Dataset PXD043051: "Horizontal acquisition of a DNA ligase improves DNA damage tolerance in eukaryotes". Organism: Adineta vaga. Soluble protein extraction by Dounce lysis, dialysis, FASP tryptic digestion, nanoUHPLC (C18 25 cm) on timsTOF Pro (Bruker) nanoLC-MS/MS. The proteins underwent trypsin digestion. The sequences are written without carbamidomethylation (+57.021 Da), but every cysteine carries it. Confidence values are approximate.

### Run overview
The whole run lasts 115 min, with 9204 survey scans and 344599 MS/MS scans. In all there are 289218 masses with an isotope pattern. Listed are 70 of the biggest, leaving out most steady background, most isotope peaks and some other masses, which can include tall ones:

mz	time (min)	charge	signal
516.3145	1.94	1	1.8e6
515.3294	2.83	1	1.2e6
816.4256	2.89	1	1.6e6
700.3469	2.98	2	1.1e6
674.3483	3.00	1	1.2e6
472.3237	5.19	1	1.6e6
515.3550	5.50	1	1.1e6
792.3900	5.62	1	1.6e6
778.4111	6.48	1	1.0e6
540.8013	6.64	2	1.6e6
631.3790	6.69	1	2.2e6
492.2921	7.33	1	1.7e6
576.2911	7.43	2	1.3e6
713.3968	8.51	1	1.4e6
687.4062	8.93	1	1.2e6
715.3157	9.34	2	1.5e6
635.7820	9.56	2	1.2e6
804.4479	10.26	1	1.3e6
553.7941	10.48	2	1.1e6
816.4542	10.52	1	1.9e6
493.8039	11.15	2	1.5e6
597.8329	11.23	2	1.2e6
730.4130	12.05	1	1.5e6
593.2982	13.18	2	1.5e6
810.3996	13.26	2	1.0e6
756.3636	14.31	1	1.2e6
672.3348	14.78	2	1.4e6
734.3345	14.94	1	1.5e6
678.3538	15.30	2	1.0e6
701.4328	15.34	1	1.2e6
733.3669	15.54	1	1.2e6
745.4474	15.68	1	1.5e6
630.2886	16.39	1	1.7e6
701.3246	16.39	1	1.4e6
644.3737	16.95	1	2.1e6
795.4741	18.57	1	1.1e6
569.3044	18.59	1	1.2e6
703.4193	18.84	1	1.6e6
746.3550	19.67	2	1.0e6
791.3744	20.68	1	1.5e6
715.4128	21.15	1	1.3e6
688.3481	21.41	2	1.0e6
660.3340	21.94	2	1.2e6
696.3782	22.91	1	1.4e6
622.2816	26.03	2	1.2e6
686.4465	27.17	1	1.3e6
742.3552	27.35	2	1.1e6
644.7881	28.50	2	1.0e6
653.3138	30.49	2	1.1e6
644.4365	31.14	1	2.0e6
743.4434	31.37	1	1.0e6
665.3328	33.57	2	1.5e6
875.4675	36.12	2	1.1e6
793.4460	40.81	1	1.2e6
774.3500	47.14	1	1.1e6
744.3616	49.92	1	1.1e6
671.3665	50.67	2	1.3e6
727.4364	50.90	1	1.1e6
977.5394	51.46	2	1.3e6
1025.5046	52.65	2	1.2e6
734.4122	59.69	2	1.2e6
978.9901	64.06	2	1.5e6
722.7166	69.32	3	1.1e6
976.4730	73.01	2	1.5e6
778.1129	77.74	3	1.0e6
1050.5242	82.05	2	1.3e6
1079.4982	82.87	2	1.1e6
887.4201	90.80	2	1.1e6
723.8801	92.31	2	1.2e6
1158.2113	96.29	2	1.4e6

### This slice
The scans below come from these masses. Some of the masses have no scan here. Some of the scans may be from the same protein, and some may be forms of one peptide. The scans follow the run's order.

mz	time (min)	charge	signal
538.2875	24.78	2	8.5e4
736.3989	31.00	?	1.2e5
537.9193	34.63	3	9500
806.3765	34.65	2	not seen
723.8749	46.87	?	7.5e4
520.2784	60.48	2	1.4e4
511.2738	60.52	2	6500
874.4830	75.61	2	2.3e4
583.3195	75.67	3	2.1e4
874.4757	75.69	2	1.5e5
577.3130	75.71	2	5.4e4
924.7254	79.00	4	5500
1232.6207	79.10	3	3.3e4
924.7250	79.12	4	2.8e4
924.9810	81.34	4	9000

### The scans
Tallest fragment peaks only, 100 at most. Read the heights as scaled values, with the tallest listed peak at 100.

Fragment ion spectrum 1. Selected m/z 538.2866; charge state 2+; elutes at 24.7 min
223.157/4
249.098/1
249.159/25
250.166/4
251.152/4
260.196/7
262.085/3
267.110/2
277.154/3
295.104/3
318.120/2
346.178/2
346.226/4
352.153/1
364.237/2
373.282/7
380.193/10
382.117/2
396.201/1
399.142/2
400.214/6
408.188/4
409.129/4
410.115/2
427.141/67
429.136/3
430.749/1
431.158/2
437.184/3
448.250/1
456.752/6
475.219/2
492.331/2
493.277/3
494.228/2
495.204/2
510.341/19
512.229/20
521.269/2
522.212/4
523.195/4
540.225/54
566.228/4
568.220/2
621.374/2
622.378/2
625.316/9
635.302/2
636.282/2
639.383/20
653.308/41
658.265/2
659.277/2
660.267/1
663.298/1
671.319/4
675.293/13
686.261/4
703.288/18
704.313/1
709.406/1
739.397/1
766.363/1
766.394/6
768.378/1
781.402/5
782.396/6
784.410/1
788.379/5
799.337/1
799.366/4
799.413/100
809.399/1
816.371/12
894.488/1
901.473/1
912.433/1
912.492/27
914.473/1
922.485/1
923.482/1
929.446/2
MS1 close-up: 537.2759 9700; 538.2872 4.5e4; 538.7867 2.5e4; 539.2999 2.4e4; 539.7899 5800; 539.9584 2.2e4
Best candidate: YICEHILK
Certainty: 0.99
Source protein: UDP-glucose 4-epimerase (EDS130_LOCUS23534, A0A813YH74, Adineta ricciae)
Ions assigned: 799.41 -> y6, 427.14 -> int. CEH, 540.23 -> int. ICEH, 912.49 -> y7, 249.16 -> a2, 639.38 -> y5, 510.34 -> y4, 703.29 -> b5, 675.29 -> a5, 816.37 -> b6, 380.19 -> int. EHI, 373.28 -> y3, 260.20 -> y2, 456.75 -> y7(2+), 400.21 -> y6(2+), 781.40 -> y6-H2O, 788.38 -> a6, 223.16 -> int. HI-CO, 566.23 -> b4, 409.13 -> int. CEH-H2O, 251.15 -> int. HI, 437.18 -> b3, 277.15 -> b2, 493.28 -> int. EHIL, 267.11 -> int. EH, 364.24 -> int. HIL, 929.45 -> b7, 621.37 -> y5-H2O, 492.33 -> y4-H2O, 894.49 -> y7-H2O, 249.10 -> int. EH-H2O

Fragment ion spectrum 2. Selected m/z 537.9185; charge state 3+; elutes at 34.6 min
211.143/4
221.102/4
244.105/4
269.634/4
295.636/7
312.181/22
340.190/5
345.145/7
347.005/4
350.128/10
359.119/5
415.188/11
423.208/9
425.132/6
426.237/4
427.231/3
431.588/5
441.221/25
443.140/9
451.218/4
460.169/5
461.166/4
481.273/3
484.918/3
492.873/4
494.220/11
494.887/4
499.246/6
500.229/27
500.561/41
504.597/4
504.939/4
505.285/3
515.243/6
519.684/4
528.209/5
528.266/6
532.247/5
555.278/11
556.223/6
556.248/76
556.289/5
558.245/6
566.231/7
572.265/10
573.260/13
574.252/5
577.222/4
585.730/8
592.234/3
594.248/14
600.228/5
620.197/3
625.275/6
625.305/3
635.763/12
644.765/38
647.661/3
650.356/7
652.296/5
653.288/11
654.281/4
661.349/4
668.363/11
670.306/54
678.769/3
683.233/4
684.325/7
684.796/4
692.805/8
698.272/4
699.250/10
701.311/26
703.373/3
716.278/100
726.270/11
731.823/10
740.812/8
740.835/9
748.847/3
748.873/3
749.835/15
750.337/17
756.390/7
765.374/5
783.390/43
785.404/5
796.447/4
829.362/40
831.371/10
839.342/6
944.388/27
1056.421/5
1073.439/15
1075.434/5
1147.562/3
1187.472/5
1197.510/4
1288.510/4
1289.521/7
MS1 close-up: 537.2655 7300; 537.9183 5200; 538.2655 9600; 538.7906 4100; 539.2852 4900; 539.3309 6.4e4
Best candidate: LPLTNEDICDEHR
Certainty: 0.99
Source protein: Uncharacterized protein (XAT740_LOCUS27535, A0A815BVB9, Adineta ricciae)
Ions assigned: 716.28 -> y5, 556.25 -> y4, 670.31 -> int. PLTNED, 783.39 -> b7, 500.56 -> y12(3+) 13C, 829.36 -> y6, 644.77 -> y10(2+), 500.23 -> y12(3+), 944.39 -> y7, 701.31 -> y11(2+), 441.22 -> y3, 312.18 -> y2, 750.34 -> y12(2+) 13C, 749.84 -> y12(2+), 1073.44 -> y8, 594.25 -> y9(2+), 635.76 -> y10-H2O(2+), 415.19 -> y6(2+), 555.28 -> int. PLTNE, 668.36 -> b6, 350.13 -> y5-NH3(2+), 699.25 -> y5-NH3, 740.84 -> y12-H2O(2+), 423.21 -> y3-H2O, 585.73 -> y9-NH3(2+), 692.81 -> y11-NH3(2+), 650.36 -> b6-H2O, 460.17 -> int. TNED, 532.25 -> precursor-NH3(3+), 359.12 -> int. NED, 1187.47 -> y9, 1056.42 -> y8-NH3, 528.21 -> y8-H2O(2+), 765.37 -> b7-H2O, 426.24 -> int. PLTN, 698.27 -> y5-H2O, 211.14 -> b2, 1288.51 -> y10

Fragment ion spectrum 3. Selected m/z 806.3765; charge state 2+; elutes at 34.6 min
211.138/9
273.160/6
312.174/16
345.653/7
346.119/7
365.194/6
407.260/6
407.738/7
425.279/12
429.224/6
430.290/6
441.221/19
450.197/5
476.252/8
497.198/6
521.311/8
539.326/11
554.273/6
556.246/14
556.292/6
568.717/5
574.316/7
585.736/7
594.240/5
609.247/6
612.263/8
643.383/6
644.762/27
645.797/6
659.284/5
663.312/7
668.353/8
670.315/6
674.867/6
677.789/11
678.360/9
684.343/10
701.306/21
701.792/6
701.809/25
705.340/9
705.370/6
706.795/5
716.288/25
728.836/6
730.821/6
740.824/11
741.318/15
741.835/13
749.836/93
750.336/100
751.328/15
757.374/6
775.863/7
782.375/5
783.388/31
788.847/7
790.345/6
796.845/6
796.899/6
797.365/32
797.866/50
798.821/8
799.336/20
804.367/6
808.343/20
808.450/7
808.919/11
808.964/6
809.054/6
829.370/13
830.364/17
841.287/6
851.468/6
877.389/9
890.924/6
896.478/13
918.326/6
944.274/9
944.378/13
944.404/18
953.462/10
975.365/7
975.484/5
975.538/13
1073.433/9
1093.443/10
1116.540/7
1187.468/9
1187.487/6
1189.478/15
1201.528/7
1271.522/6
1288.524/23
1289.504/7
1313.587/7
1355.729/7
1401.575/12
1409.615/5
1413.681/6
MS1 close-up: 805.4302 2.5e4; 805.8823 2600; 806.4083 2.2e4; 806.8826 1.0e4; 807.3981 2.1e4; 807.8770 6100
The same neutral mass as scan 2, in a different charge state and at about the same time. Recurring here: that scan's y7, y8, y9, y9(2+), y10, y10(2+), y11(2+) and y12(2+).
Best candidate: LPLTNEDICDEHR
Certainty: 0.99
Source protein: Uncharacterized protein (XAT740_LOCUS27535, A0A815BVB9, Adineta ricciae)
Ions assigned: 750.34 -> y12(2+) 13C, 749.84 -> y12(2+), 797.87 -> precursor-NH3(2+), 797.37 -> precursor-H2O(2+), 783.39 -> b7, 644.76 -> y10(2+), 701.81 -> y11(2+) 13C, 716.29 -> y5, 1288.52 -> y10, 701.31 -> y11(2+), 441.22 -> y3, 312.17 -> y2, 741.32 -> y12-NH3(2+), 556.25 -> y4, 944.38 -> y7, 896.48 -> b8, 829.37 -> y6, 425.28 -> b4, 539.33 -> b5, 740.82 -> y12-H2O(2+), 1187.47 -> y9, 1073.43 -> y8, 668.35 -> b6, 521.31 -> b5-H2O, 585.74 -> y9-NH3(2+), 407.26 -> b4-H2O, 594.24 -> y9(2+)

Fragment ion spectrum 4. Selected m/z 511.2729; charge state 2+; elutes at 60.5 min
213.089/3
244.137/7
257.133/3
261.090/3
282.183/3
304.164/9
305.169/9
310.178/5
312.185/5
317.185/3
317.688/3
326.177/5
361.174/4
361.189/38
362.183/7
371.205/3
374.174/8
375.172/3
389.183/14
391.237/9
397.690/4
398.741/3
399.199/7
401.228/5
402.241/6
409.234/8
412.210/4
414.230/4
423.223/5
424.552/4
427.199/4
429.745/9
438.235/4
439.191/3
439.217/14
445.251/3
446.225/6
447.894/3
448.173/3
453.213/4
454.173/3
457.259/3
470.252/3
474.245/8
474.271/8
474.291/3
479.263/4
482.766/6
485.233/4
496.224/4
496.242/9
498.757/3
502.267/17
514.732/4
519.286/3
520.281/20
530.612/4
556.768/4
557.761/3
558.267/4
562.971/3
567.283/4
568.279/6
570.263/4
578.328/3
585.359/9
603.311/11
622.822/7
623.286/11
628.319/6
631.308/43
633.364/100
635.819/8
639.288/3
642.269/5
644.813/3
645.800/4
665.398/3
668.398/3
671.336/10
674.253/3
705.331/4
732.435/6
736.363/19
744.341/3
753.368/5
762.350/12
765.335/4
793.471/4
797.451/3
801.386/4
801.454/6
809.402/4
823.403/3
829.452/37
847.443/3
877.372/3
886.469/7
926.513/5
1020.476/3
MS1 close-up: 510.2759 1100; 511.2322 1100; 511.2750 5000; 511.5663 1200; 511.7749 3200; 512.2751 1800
Best candidate: GYS[Dehydrated]VLEMIK
Certainty: 0.90
Source protein: UDP-glucose 4-epimerase (EDS130_LOCUS23534, A0A813YH74, Adineta ricciae)
Ions assigned: 633.36 -> y5, 631.31 -> b6, 361.19 -> a4, 520.28 -> y4, 502.27 -> b5, 389.18 -> b4, 762.35 -> b7, 603.31 -> a6, 391.24 -> y3, 474.25 -> y8-NH3(2+), 474.27 -> a5, 374.17 -> int. LEM, 482.77 -> y8(2+), 732.44 -> y6, 801.45 -> y7, 401.23 -> y7(2+), 282.18 -> int. S[Dehydrated]VL, 317.19 -> y5(2+), 744.34 -> b7-H2O

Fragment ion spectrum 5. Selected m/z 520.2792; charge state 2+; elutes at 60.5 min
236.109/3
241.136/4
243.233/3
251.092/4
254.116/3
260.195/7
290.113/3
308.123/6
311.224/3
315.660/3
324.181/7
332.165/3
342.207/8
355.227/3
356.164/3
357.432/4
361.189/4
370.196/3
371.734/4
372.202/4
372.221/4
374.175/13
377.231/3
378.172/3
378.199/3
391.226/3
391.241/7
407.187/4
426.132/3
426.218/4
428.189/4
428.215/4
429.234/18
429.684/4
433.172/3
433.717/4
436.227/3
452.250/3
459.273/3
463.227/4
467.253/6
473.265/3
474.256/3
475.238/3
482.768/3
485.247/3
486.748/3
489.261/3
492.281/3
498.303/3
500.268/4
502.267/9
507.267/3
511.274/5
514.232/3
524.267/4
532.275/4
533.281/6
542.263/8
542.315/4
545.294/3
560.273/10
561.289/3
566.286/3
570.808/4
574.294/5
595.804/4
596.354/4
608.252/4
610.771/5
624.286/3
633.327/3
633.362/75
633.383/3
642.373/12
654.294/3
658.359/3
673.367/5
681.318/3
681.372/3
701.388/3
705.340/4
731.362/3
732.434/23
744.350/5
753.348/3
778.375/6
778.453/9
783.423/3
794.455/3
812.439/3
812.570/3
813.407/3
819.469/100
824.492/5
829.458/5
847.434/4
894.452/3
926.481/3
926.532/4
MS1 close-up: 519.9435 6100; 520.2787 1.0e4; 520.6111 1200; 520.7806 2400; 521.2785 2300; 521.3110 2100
Compared with scan 4, the neutral mass is about 18.01 Da heavier. Recurring here: that scan's y3, y5 and y6. Moved by the same mass: scan 4's b4 to 407.19, y7 to 819.47.
Best candidate: GYSVLEMIK
Certainty: 0.95
Source protein: UDP-glucose 4-epimerase (EDS130_LOCUS23534, A0A813YH74, Adineta ricciae)
Ions assigned: 819.47 -> y7, 633.36 -> y5, 732.43 -> y6, 429.23 -> int. SVLE, 374.18 -> int. LEM, 502.27 -> b5-H2O, 391.24 -> y3, 260.20 -> y2, 308.12 -> b3, 511.27 -> precursor-H2O(2+), 407.19 -> b4, 290.11 -> b3-H2O, 482.77 -> y8-H2O(2+), 356.16 -> int. LEM-H2O

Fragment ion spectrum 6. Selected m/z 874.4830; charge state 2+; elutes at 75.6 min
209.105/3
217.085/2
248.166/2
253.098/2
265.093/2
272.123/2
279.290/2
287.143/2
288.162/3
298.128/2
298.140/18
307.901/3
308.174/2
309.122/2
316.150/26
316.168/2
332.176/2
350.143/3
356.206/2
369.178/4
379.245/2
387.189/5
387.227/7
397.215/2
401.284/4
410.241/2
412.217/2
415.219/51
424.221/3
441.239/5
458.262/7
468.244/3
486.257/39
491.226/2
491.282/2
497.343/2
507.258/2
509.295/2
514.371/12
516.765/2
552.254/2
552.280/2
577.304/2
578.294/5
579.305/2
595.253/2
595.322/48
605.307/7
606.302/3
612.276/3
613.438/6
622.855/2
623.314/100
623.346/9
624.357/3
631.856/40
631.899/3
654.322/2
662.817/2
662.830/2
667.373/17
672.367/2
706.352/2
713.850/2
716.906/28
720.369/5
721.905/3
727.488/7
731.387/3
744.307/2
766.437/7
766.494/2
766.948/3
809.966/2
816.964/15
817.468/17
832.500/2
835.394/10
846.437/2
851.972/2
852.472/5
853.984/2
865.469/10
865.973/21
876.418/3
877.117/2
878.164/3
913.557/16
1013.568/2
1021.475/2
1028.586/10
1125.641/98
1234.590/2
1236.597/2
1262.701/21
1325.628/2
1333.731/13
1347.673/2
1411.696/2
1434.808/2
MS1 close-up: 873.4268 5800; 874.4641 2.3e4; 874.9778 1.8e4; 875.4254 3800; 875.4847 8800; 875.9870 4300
Best candidate: DTVVAHPDWNVILLR
Certainty: 0.99
Source protein: a variant or close relative of UDP-glucose 4-epimerase (EDS130_LOCUS23534, A0A813YH74, Adineta ricciae)
Ions assigned: 623.31 -> b6, 1125.64 -> y9, 415.22 -> b4, 595.32 -> a6, 631.86 -> y10(2+), 486.26 -> b5, 716.91 -> y12(2+), 316.15 -> b3, 865.97 -> precursor-NH3(2+), 1262.70 -> y10, 298.14 -> b3-H2O, 667.37 -> y11(2+), 817.47 -> y14(2+) 13C, 913.56 -> y7, 816.96 -> y14(2+), 1333.73 -> y11, 514.37 -> y4, 1028.59 -> y8, 835.39 -> b8, 865.47 -> precursor-H2O(2+), 623.35 -> y10-NH3(2+), 458.26 -> a5, 727.49 -> y6, 766.44 -> y13(2+), 605.31 -> b6-H2O, 387.23 -> a4, 613.44 -> y5, 720.37 -> b7, 401.28 -> y3, 209.11 -> int. AH, 468.24 -> b5-H2O, 350.14 -> int. HPD, 612.28 -> int. PDWNV, 217.09 -> b2, 1234.59 -> b11, 497.34 -> y4-NH3, 1347.67 -> b12, 622.86 -> y10-H2O(2+), 308.17 -> int. VAH, 1021.48 -> b9

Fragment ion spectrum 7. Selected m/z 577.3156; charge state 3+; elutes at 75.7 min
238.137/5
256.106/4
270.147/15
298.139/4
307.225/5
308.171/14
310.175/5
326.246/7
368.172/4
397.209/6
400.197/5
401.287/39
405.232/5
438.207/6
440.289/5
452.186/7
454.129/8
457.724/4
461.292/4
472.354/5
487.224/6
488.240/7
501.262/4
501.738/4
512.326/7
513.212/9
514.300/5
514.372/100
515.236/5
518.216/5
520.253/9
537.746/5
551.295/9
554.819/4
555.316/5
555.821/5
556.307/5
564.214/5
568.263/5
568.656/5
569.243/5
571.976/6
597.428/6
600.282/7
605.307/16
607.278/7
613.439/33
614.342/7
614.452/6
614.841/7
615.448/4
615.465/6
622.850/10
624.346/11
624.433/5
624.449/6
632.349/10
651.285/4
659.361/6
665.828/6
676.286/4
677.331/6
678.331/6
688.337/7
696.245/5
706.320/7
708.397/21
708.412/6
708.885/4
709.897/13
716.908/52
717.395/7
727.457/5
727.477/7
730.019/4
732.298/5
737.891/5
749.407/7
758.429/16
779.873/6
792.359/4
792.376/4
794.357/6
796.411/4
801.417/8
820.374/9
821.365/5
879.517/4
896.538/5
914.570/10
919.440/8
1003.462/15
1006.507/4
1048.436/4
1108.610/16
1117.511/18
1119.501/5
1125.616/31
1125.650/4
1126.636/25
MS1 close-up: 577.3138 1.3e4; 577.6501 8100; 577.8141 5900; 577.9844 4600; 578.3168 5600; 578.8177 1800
Against scan 6, the neutral mass is about 18.03 Da lighter. The peaks in common include that scan's y3, y4, y5, y6, y9 and y12(2+). Shifted by that mass: scan 6's b9 to 1003.46.
Best candidate: DT[Dehydrated]VVAHPDWNVILLR
Certainty: 0.55
Lower-ranked matches: D[Dehydrated]TVVAHPDWNVILLR 0.30
Same sequence; the site is what is uncertain.
Source protein: a variant or close relative of UDP-glucose 4-epimerase (EDS130_LOCUS23534, A0A813YH74, Adineta ricciae)
Ions assigned (best match): 514.37 -> y4, 716.91 -> y12(2+), 401.29 -> y3, 613.44 -> y5, 708.40 -> y12-NH3(2+), 1117.51 -> b10, 605.31 -> b6, 1108.61 -> y9-NH3, 270.15 -> a3, 1003.46 -> b9, 308.17 -> int. VAH, 622.85 -> y10-H2O(2+), 513.21 -> int. PDWN, 727.48 -> y6, 326.25 -> int. VIL, 600.28 -> b11-NH3(2+), 397.21 -> b4, 555.82 -> y9-NH3(2+) 13C2, 896.54 -> y7-NH3, 307.23 -> y5(2+), 440.29 -> int. NVIL, 555.32 -> y9-NH3(2+) 13C, 400.20 -> b8-H2O(2+), 1125.65 -> y9, 554.82 -> y9-NH3(2+), 298.14 -> b3

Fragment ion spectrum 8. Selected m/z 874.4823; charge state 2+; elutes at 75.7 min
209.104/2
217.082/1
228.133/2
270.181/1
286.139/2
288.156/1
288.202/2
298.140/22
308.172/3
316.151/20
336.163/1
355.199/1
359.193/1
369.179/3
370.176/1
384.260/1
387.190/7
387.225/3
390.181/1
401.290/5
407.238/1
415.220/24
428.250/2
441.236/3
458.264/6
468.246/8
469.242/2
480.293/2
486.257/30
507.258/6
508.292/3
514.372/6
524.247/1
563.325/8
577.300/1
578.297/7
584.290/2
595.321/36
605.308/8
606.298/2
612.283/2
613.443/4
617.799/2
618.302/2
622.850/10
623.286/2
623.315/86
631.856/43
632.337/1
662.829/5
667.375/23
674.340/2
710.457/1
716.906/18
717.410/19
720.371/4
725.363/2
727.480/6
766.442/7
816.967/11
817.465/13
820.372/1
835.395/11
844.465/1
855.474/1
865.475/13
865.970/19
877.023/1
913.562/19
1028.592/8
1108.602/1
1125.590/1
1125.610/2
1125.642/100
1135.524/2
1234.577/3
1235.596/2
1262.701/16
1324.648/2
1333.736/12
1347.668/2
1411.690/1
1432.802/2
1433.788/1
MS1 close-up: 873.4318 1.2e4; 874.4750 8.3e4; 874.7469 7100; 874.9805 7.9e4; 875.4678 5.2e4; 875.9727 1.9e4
Same precursor as scan 6 and at about the same time. Recurring here: that scan's y9, y10, y10(2+), y11, y11(2+), y12(2+), y13(2+) and y14(2+).
Best candidate: DTVVAHPDWNVILLR
Certainty: 0.99
Source protein: a variant or close relative of UDP-glucose 4-epimerase (EDS130_LOCUS23534, A0A813YH74, Adineta ricciae)
Ions assigned: 1125.64 -> y9, 623.32 -> b6, 631.86 -> y10(2+), 595.32 -> a6, 486.26 -> b5, 415.22 -> b4, 667.38 -> y11(2+), 298.14 -> b3-H2O, 316.15 -> b3, 913.56 -> y7, 717.41 -> y12(2+) 13C, 865.97 -> precursor-NH3(2+), 716.91 -> y12(2+), 1262.70 -> y10, 817.47 -> y14(2+) 13C, 865.48 -> precursor-H2O(2+), 1333.74 -> y11, 816.97 -> y14(2+), 835.40 -> b8, 622.85 -> y10-H2O(2+), 563.33 -> y9(2+), 605.31 -> b6-H2O, 468.25 -> b5-H2O, 1028.59 -> y8, 766.44 -> y13(2+), 727.48 -> y6, 514.37 -> y4, 458.26 -> a5, 401.29 -> y3, 720.37 -> b7, 613.44 -> y5, 387.23 -> a4, 308.17 -> int. VAH, 1234.58 -> b11, 1135.52 -> b10, 674.34 -> b12(2+), 288.20 -> y2, 618.30 -> b11(2+) 13C, 1347.67 -> b12, 209.10 -> int. AH, 725.36 -> int. PDWNVI, 1432.80 -> y12, 617.80 -> b11(2+), 612.28 -> int. PDWNV, 217.08 -> b2, 384.26 -> y3-NH3, 288.16 -> a3, 407.24 -> int. VVAH, 710.46 -> y6-NH3, 270.18 -> int. VVA

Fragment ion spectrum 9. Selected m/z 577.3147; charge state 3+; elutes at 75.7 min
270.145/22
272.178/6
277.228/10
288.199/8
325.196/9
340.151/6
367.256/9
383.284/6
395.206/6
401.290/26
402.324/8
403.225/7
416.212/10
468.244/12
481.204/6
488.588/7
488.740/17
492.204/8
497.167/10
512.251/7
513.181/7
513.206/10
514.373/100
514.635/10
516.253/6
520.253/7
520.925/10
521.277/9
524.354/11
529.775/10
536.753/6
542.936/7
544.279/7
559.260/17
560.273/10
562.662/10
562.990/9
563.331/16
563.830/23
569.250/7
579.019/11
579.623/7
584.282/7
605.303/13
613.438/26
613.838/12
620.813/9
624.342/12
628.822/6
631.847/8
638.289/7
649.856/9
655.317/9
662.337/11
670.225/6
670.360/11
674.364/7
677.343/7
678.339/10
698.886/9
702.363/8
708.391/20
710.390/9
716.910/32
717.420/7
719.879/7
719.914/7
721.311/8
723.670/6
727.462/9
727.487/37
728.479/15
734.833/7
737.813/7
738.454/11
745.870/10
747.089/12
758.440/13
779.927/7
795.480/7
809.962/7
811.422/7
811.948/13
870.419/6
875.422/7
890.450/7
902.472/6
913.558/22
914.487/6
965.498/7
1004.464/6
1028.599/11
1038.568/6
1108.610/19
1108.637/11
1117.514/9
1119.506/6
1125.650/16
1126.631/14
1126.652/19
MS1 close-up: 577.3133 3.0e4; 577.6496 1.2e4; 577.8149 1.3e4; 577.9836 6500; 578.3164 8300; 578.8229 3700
Compared with scan 8, this peptide measures about 18.03 Da lighter. Shared peaks include scan 8's y5, y6, y7, y8, y9, y9(2+), y10(2+) and y12(2+). Moved by the same mass: that scan's b10 to 1117.51.
Best candidate: DT[Dehydrated]VVAHPDWNVILLR
Certainty: 0.55
Lower-ranked matches: D[Dehydrated]TVVAHPDWNVILLR 0.30
Same sequence; the site is what is uncertain.
Source protein: a variant or close relative of UDP-glucose 4-epimerase (EDS130_LOCUS23534, A0A813YH74, Adineta ricciae)
Ions assigned (best match): 514.37 -> y4, 727.49 -> y6, 716.91 -> y12(2+), 401.29 -> y3, 613.44 -> y5, 913.56 -> y7, 270.15 -> a3, 708.39 -> y12-NH3(2+), 1108.61 -> y9-NH3, 1126.65 -> y9 13C, 559.26 -> b10(2+), 563.33 -> y9(2+), 1125.65 -> y9, 605.30 -> b6, 468.24 -> b5, 1028.60 -> y8, 1117.51 -> b10, 631.85 -> y10(2+), 288.20 -> y2, 702.36 -> b7, 674.36 -> a7

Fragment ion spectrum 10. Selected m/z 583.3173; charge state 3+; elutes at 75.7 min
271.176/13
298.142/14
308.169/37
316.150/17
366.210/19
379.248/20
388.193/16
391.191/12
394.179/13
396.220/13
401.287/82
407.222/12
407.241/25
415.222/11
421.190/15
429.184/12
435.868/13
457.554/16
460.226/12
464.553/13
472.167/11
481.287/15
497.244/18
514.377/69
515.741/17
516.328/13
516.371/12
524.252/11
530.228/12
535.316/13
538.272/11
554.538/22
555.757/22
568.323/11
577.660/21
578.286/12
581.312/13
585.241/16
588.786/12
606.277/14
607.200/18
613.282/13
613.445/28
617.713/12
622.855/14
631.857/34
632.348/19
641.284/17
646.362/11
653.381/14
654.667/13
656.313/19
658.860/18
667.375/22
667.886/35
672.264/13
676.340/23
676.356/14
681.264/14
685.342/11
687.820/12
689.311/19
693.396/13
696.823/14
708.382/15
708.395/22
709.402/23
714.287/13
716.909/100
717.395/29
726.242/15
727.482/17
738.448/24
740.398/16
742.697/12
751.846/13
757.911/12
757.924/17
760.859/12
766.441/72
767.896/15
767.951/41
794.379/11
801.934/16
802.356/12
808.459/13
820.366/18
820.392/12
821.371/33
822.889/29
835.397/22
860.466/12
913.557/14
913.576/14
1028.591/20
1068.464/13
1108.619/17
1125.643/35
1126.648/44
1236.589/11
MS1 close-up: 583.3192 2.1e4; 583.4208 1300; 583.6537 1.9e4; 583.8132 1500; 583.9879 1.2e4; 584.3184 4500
The same neutral mass as scan 8, in a different charge state and at about the same time. Recurring here: scan 8's y6, y7, y8, y9, y10(2+), y11(2+), y12(2+) and y13(2+).
Best candidate: DTVVAHPDWNVILLR
Certainty: 0.90
Source protein: a variant or close relative of UDP-glucose 4-epimerase (EDS130_LOCUS23534, A0A813YH74, Adineta ricciae)
Ions assigned: 716.91 -> y12(2+), 401.29 -> y3, 766.44 -> y13(2+), 514.38 -> y4, 1126.65 -> y9 13C, 1125.64 -> y9, 631.86 -> y10(2+), 613.45 -> y5, 407.24 -> int. VVAH, 708.40 -> y12-NH3(2+), 835.40 -> b8, 667.38 -> y11(2+), 1028.59 -> y8, 658.86 -> y11-NH3(2+), 316.15 -> b3, 727.48 -> y6, 757.92 -> y13-NH3(2+), 1108.62 -> y9-NH3, 298.14 -> b3-H2O, 622.86 -> y10-H2O(2+), 913.56 -> y7, 271.18 -> y2-NH3, 808.46 -> y14-NH3(2+), 415.22 -> b4

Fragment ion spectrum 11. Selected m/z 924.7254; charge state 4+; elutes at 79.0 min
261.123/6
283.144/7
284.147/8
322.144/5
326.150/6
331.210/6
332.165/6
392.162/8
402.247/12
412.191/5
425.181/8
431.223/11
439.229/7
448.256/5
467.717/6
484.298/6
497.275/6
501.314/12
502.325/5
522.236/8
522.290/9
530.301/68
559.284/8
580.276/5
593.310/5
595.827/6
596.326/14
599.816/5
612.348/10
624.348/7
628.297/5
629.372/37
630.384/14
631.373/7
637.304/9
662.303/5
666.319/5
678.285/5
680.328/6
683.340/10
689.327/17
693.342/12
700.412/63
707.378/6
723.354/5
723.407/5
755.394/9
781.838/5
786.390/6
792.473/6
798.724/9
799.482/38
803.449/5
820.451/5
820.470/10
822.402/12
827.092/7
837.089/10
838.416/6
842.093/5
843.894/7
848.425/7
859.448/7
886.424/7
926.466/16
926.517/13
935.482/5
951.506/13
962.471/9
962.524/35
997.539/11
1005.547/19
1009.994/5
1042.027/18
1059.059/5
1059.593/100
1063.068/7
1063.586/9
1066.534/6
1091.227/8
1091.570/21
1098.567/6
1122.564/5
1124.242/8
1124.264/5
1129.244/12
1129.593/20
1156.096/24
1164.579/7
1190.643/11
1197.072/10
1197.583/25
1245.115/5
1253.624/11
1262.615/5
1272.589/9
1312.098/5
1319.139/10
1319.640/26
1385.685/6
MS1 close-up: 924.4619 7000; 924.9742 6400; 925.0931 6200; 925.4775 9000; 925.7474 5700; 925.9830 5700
Best candidate: YFNPVGAHESGLIGEDPVGKPNNLMPYVAQVAVGR
Certainty: 0.99
Source protein: UDP-glucose 4-epimerase (EDS130_LOCUS23534, A0A813YH74, Adineta ricciae)
Ions assigned: 1059.59 -> y10, 530.30 -> y10(2+), 700.41 -> y7, 799.48 -> y8, 629.37 -> y6, 962.52 -> y9, 1319.64 -> b25(2+) 13C, 1197.58 -> b23(2+) 13C, 1156.10 -> y22(2+), 1091.57 -> y32(3+) 13C, 1005.55 -> y19(2+), 402.25 -> y4, 501.31 -> y5, 1129.24 -> y33(3+), 693.34 -> b13(2+), 1253.62 -> b24(2+), 1190.64 -> y11, 612.35 -> y6-NH3, 1319.14 -> b25(2+), 1197.07 -> b23(2+), 1272.59 -> b12, 425.18 -> b3, 1091.23 -> y32(3+), 559.28 -> int. PYVAQ, 392.16 -> int. MPY, 522.24 -> b4, 283.14 -> a2, 439.23 -> int. PNNL, 1063.07 -> y20(2+), 886.42 -> b8, 843.89 -> b16(2+), 261.12 -> int. PY, 1385.69 -> b13, 331.21 -> y3, 595.83 -> y11(2+), 786.39 -> b15(2+), 1122.56 -> b32(3+), 628.30 -> b12-NH3(2+), 1245.12 -> b24-NH3(2+)

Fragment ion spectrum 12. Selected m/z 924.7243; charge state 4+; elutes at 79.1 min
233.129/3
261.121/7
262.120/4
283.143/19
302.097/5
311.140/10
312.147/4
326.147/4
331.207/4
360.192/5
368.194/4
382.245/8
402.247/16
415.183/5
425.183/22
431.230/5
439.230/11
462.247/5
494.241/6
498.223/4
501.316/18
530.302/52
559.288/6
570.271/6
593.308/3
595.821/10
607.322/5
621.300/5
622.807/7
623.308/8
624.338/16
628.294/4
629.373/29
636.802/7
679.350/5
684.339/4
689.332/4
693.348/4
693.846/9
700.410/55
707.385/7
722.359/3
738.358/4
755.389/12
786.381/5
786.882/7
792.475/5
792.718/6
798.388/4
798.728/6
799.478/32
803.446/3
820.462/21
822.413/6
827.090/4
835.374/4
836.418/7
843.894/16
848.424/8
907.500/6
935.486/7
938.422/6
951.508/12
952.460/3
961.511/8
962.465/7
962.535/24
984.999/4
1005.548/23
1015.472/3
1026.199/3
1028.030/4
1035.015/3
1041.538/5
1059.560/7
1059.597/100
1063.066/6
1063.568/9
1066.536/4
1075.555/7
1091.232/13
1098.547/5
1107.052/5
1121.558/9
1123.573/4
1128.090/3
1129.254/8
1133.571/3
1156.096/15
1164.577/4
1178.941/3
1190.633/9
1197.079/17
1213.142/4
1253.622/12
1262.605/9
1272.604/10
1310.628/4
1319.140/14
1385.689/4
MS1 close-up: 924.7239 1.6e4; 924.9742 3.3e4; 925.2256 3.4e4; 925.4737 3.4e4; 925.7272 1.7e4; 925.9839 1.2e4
The same precursor as scan 11 and at about the same time. Shared peaks include scan 11's y10(2+), y11, y11(2+), y19(2+), y20(2+), y22(2+), y32(3+) and y33(3+).
Best candidate: YFNPVGAHESGLIGEDPVGKPNNLMPYVAQVAVGR
Certainty: 0.99
Source protein: UDP-glucose 4-epimerase (EDS130_LOCUS23534, A0A813YH74, Adineta ricciae)
Ions assigned: 1059.60 -> y10, 700.41 -> y7, 530.30 -> y10(2+), 799.48 -> y8, 629.37 -> y6, 962.54 -> y9, 1005.55 -> y19(2+), 425.18 -> b3, 283.14 -> a2, 501.32 -> y5, 1197.08 -> b23(2+), 402.25 -> y4, 843.89 -> b16(2+), 1156.10 -> y22(2+), 1319.14 -> b25(2+), 1091.23 -> y32(3+), 1253.62 -> b24(2+), 439.23 -> int. PNNL, 1272.60 -> b12, 311.14 -> b2, 595.82 -> y11(2+), 1190.63 -> y11, 1063.57 -> y20(2+) 13C, 382.25 -> int. PVGK, 1129.25 -> y33(3+), 636.80 -> b12(2+), 261.12 -> int. PY, 786.88 -> b15(2+) 13C, 798.73 -> b23(3+) 13C, 559.29 -> int. PYVAQ, 570.27 -> int. PNNLM, 1063.07 -> y20(2+), 907.50 -> y17(2+), 621.30 -> b5, 786.38 -> b15(2+), 462.25 -> int. PVGAH, 431.23 -> int. PYVA, 360.19 -> int. PYV, 302.10 -> int. GED, 415.18 -> int. IGED, 693.35 -> b13(2+), 1385.69 -> b13, 331.21 -> y3, 1310.63 -> b25-NH3(2+), 326.15 -> int. PNN, 368.19 -> int. NPVG, 262.12 -> int. FN, 684.34 -> b13-H2O(2+), 798.39 -> b23(3+), 835.37 -> b16-NH3(2+), 628.29 -> b12-NH3(2+), 722.36 -> b21(3+), 593.31 -> a5, 233.13 -> int. PY-CO, 1015.47 -> b9

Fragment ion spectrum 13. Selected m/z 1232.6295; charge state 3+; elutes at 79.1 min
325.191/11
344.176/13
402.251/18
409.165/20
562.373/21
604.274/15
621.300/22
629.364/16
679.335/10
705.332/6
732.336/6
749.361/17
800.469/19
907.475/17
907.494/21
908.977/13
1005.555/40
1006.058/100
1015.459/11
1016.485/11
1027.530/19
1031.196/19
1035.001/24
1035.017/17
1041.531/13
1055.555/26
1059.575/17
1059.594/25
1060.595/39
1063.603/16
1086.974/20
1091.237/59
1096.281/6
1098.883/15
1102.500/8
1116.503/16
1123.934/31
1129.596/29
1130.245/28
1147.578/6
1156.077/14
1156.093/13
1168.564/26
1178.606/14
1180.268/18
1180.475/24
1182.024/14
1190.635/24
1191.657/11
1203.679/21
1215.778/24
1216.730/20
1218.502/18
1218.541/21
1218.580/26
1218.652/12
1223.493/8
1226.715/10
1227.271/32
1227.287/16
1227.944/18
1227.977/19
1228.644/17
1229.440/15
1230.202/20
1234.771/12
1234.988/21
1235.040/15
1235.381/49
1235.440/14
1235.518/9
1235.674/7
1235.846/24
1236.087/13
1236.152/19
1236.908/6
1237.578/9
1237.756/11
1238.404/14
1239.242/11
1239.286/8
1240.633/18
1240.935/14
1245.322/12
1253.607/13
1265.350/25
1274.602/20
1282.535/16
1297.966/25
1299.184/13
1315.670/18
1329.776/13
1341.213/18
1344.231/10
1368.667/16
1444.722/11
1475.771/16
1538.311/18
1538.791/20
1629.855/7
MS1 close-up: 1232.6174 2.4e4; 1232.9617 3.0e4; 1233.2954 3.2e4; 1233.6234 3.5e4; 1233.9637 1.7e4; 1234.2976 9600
Same neutral mass as scan 12, at another charge and at about the same time. Shared peaks include that scan's y4, y6, y10, y11, y17(2+), y19(2+), y22(2+) and y32(3+).
Best candidate: YFNPVGAHESGLIGEDPVGKPNNLMPYVAQVAVGR
Certainty: 0.90
Source protein: UDP-glucose 4-epimerase (EDS130_LOCUS23534, A0A813YH74, Adineta ricciae)
Ions assigned: 1091.24 -> y32(3+), 1005.56 -> y19(2+), 1059.59 -> y10, 1190.64 -> y11, 621.30 -> b5, 907.49 -> y17(2+), 1341.21 -> y26(2+), 402.25 -> y4, 1538.31 -> y30(2+), 749.36 -> b7, 629.36 -> y6, 1368.67 -> b13-NH3, 604.27 -> b5-NH3, 1156.09 -> y22(2+), 1253.61 -> b24(2+), 1015.46 -> b9, 1102.50 -> b10, 732.34 -> b7-NH3, 1147.58 -> y22-NH3(2+)

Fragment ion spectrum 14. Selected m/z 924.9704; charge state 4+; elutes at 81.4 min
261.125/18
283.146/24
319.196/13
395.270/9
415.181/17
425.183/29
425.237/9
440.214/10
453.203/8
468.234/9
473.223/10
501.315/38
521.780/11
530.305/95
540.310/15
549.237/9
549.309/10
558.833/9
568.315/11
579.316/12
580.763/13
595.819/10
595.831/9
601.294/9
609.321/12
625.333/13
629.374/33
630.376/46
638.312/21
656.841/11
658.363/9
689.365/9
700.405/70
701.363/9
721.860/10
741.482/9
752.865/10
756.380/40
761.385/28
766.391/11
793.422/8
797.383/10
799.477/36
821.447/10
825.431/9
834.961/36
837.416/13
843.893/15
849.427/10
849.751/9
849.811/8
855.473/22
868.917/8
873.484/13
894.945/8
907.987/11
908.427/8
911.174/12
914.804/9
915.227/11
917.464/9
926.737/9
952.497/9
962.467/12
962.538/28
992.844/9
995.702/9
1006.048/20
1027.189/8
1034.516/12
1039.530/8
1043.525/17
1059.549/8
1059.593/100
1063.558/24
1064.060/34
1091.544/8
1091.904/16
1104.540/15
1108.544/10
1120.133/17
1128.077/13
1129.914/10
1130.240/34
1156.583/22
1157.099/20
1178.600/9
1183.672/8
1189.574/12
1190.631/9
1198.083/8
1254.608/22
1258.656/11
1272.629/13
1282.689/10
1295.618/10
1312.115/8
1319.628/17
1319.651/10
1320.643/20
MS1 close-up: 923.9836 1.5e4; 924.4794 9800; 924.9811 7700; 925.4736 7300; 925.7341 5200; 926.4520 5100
Relative to scan 11, the neutral mass is about 0.98 Da heavier. The peaks in common include scan 11's y6, y7, y8, y9, y10, y10(2+), y11 and y11(2+). Shifted by that mass, divided by the ion's charge: scan 11's b25(2+) to 1319.63, y19(2+) to 1006.05, y20(2+) to 1063.56, y22(2+) to 1156.58, y32(3+) to 1091.54.
Best candidate: YFNPVGAHESGLIGEDPVGKPNN[Deamidated]LMPYVAQVAVGR
Certainty: 0.50
Lower-ranked matches: YFNPVGAHESGLIGEDPVGKPN[Deamidated]NLMPYVAQVAVGR 0.35; something else 0.15
Same sequence; the site is what is uncertain.
Source protein: UDP-glucose 4-epimerase (EDS130_LOCUS23534, A0A813YH74, Adineta ricciae)
Ions assigned (best match): 1059.59 -> y10, 530.31 -> y10(2+), 700.41 -> y7, 501.32 -> y5, 799.48 -> y8, 1064.06 -> y20(2+) 13C, 629.37 -> y6, 425.18 -> b3, 962.54 -> y9, 283.15 -> a2, 1063.56 -> y20(2+), 1156.58 -> y22(2+), 1254.61 -> b12-H2O, 1006.05 -> y19(2+), 261.13 -> int. PY, 415.18 -> int. IGED, 1319.63 -> b25(2+), 843.89 -> b16(2+), 1128.08 -> y21(2+), 1034.52 -> b20(2+), 907.99 -> y17(2+), 521.78 -> y10-NH3(2+), 721.86 -> b14(2+), 440.21 -> int. PNN[Deamidated]L, 595.82 -> y11(2+), 1178.60 -> y34(3+), 1190.63 -> y11, 701.36 -> y13-NH3(2+), 1091.54 -> y32(3+)

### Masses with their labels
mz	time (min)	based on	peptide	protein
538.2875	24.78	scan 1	YICEHILK	UDP-glucose 4-epimerase (A0A813YH74)
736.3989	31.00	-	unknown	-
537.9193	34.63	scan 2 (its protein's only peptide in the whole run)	LPLTNEDICDEHR	Uncharacterized protein (A0A815BVB9) (rests on one peptide)
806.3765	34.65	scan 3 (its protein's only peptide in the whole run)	LPLTNEDICDEHR	Uncharacterized protein (A0A815BVB9) (rests on one peptide)
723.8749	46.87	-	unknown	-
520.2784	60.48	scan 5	GYSVLEMIK	UDP-glucose 4-epimerase (A0A813YH74)
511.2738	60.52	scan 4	GYS[Dehydrated]VLEMIK	UDP-glucose 4-epimerase (A0A813YH74)
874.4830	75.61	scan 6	DTVVAHPDWNVILLR	a variant or close relative of UDP-glucose 4-epimerase (A0A813YH74)
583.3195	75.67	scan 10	DTVVAHPDWNVILLR	a variant or close relative of UDP-glucose 4-epimerase (A0A813YH74)
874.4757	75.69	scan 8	DTVVAHPDWNVILLR	a variant or close relative of UDP-glucose 4-epimerase (A0A813YH74)
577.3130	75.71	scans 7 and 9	DT[Dehydrated]VVAHPDWNVILLR (site uncertain)	a variant or close relative of UDP-glucose 4-epimerase (A0A813YH74)
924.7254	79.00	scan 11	YFNPVGAHESGLIGEDPVGKPNNLMPYVAQVAVGR	UDP-glucose 4-epimerase (A0A813YH74)
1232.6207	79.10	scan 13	YFNPVGAHESGLIGEDPVGKPNNLMPYVAQVAVGR	UDP-glucose 4-epimerase (A0A813YH74)
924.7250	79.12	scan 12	YFNPVGAHESGLIGEDPVGKPNNLMPYVAQVAVGR	UDP-glucose 4-epimerase (A0A813YH74)
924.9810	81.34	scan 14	YFNPVGAHESGLIGEDPVGKPNN[Deamidated]LMPYVAQVAVGR (site uncertain)	UDP-glucose 4-epimerase (A0A813YH74)

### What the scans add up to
- Scans 1, 4, 5, 6, 7, 8, 9, 10, 11, 12, 13 and 14: 4 peptides of UDP-glucose 4-epimerase (EDS130_LOCUS23534, A0A813YH74, Adineta ricciae) or of its close relatives.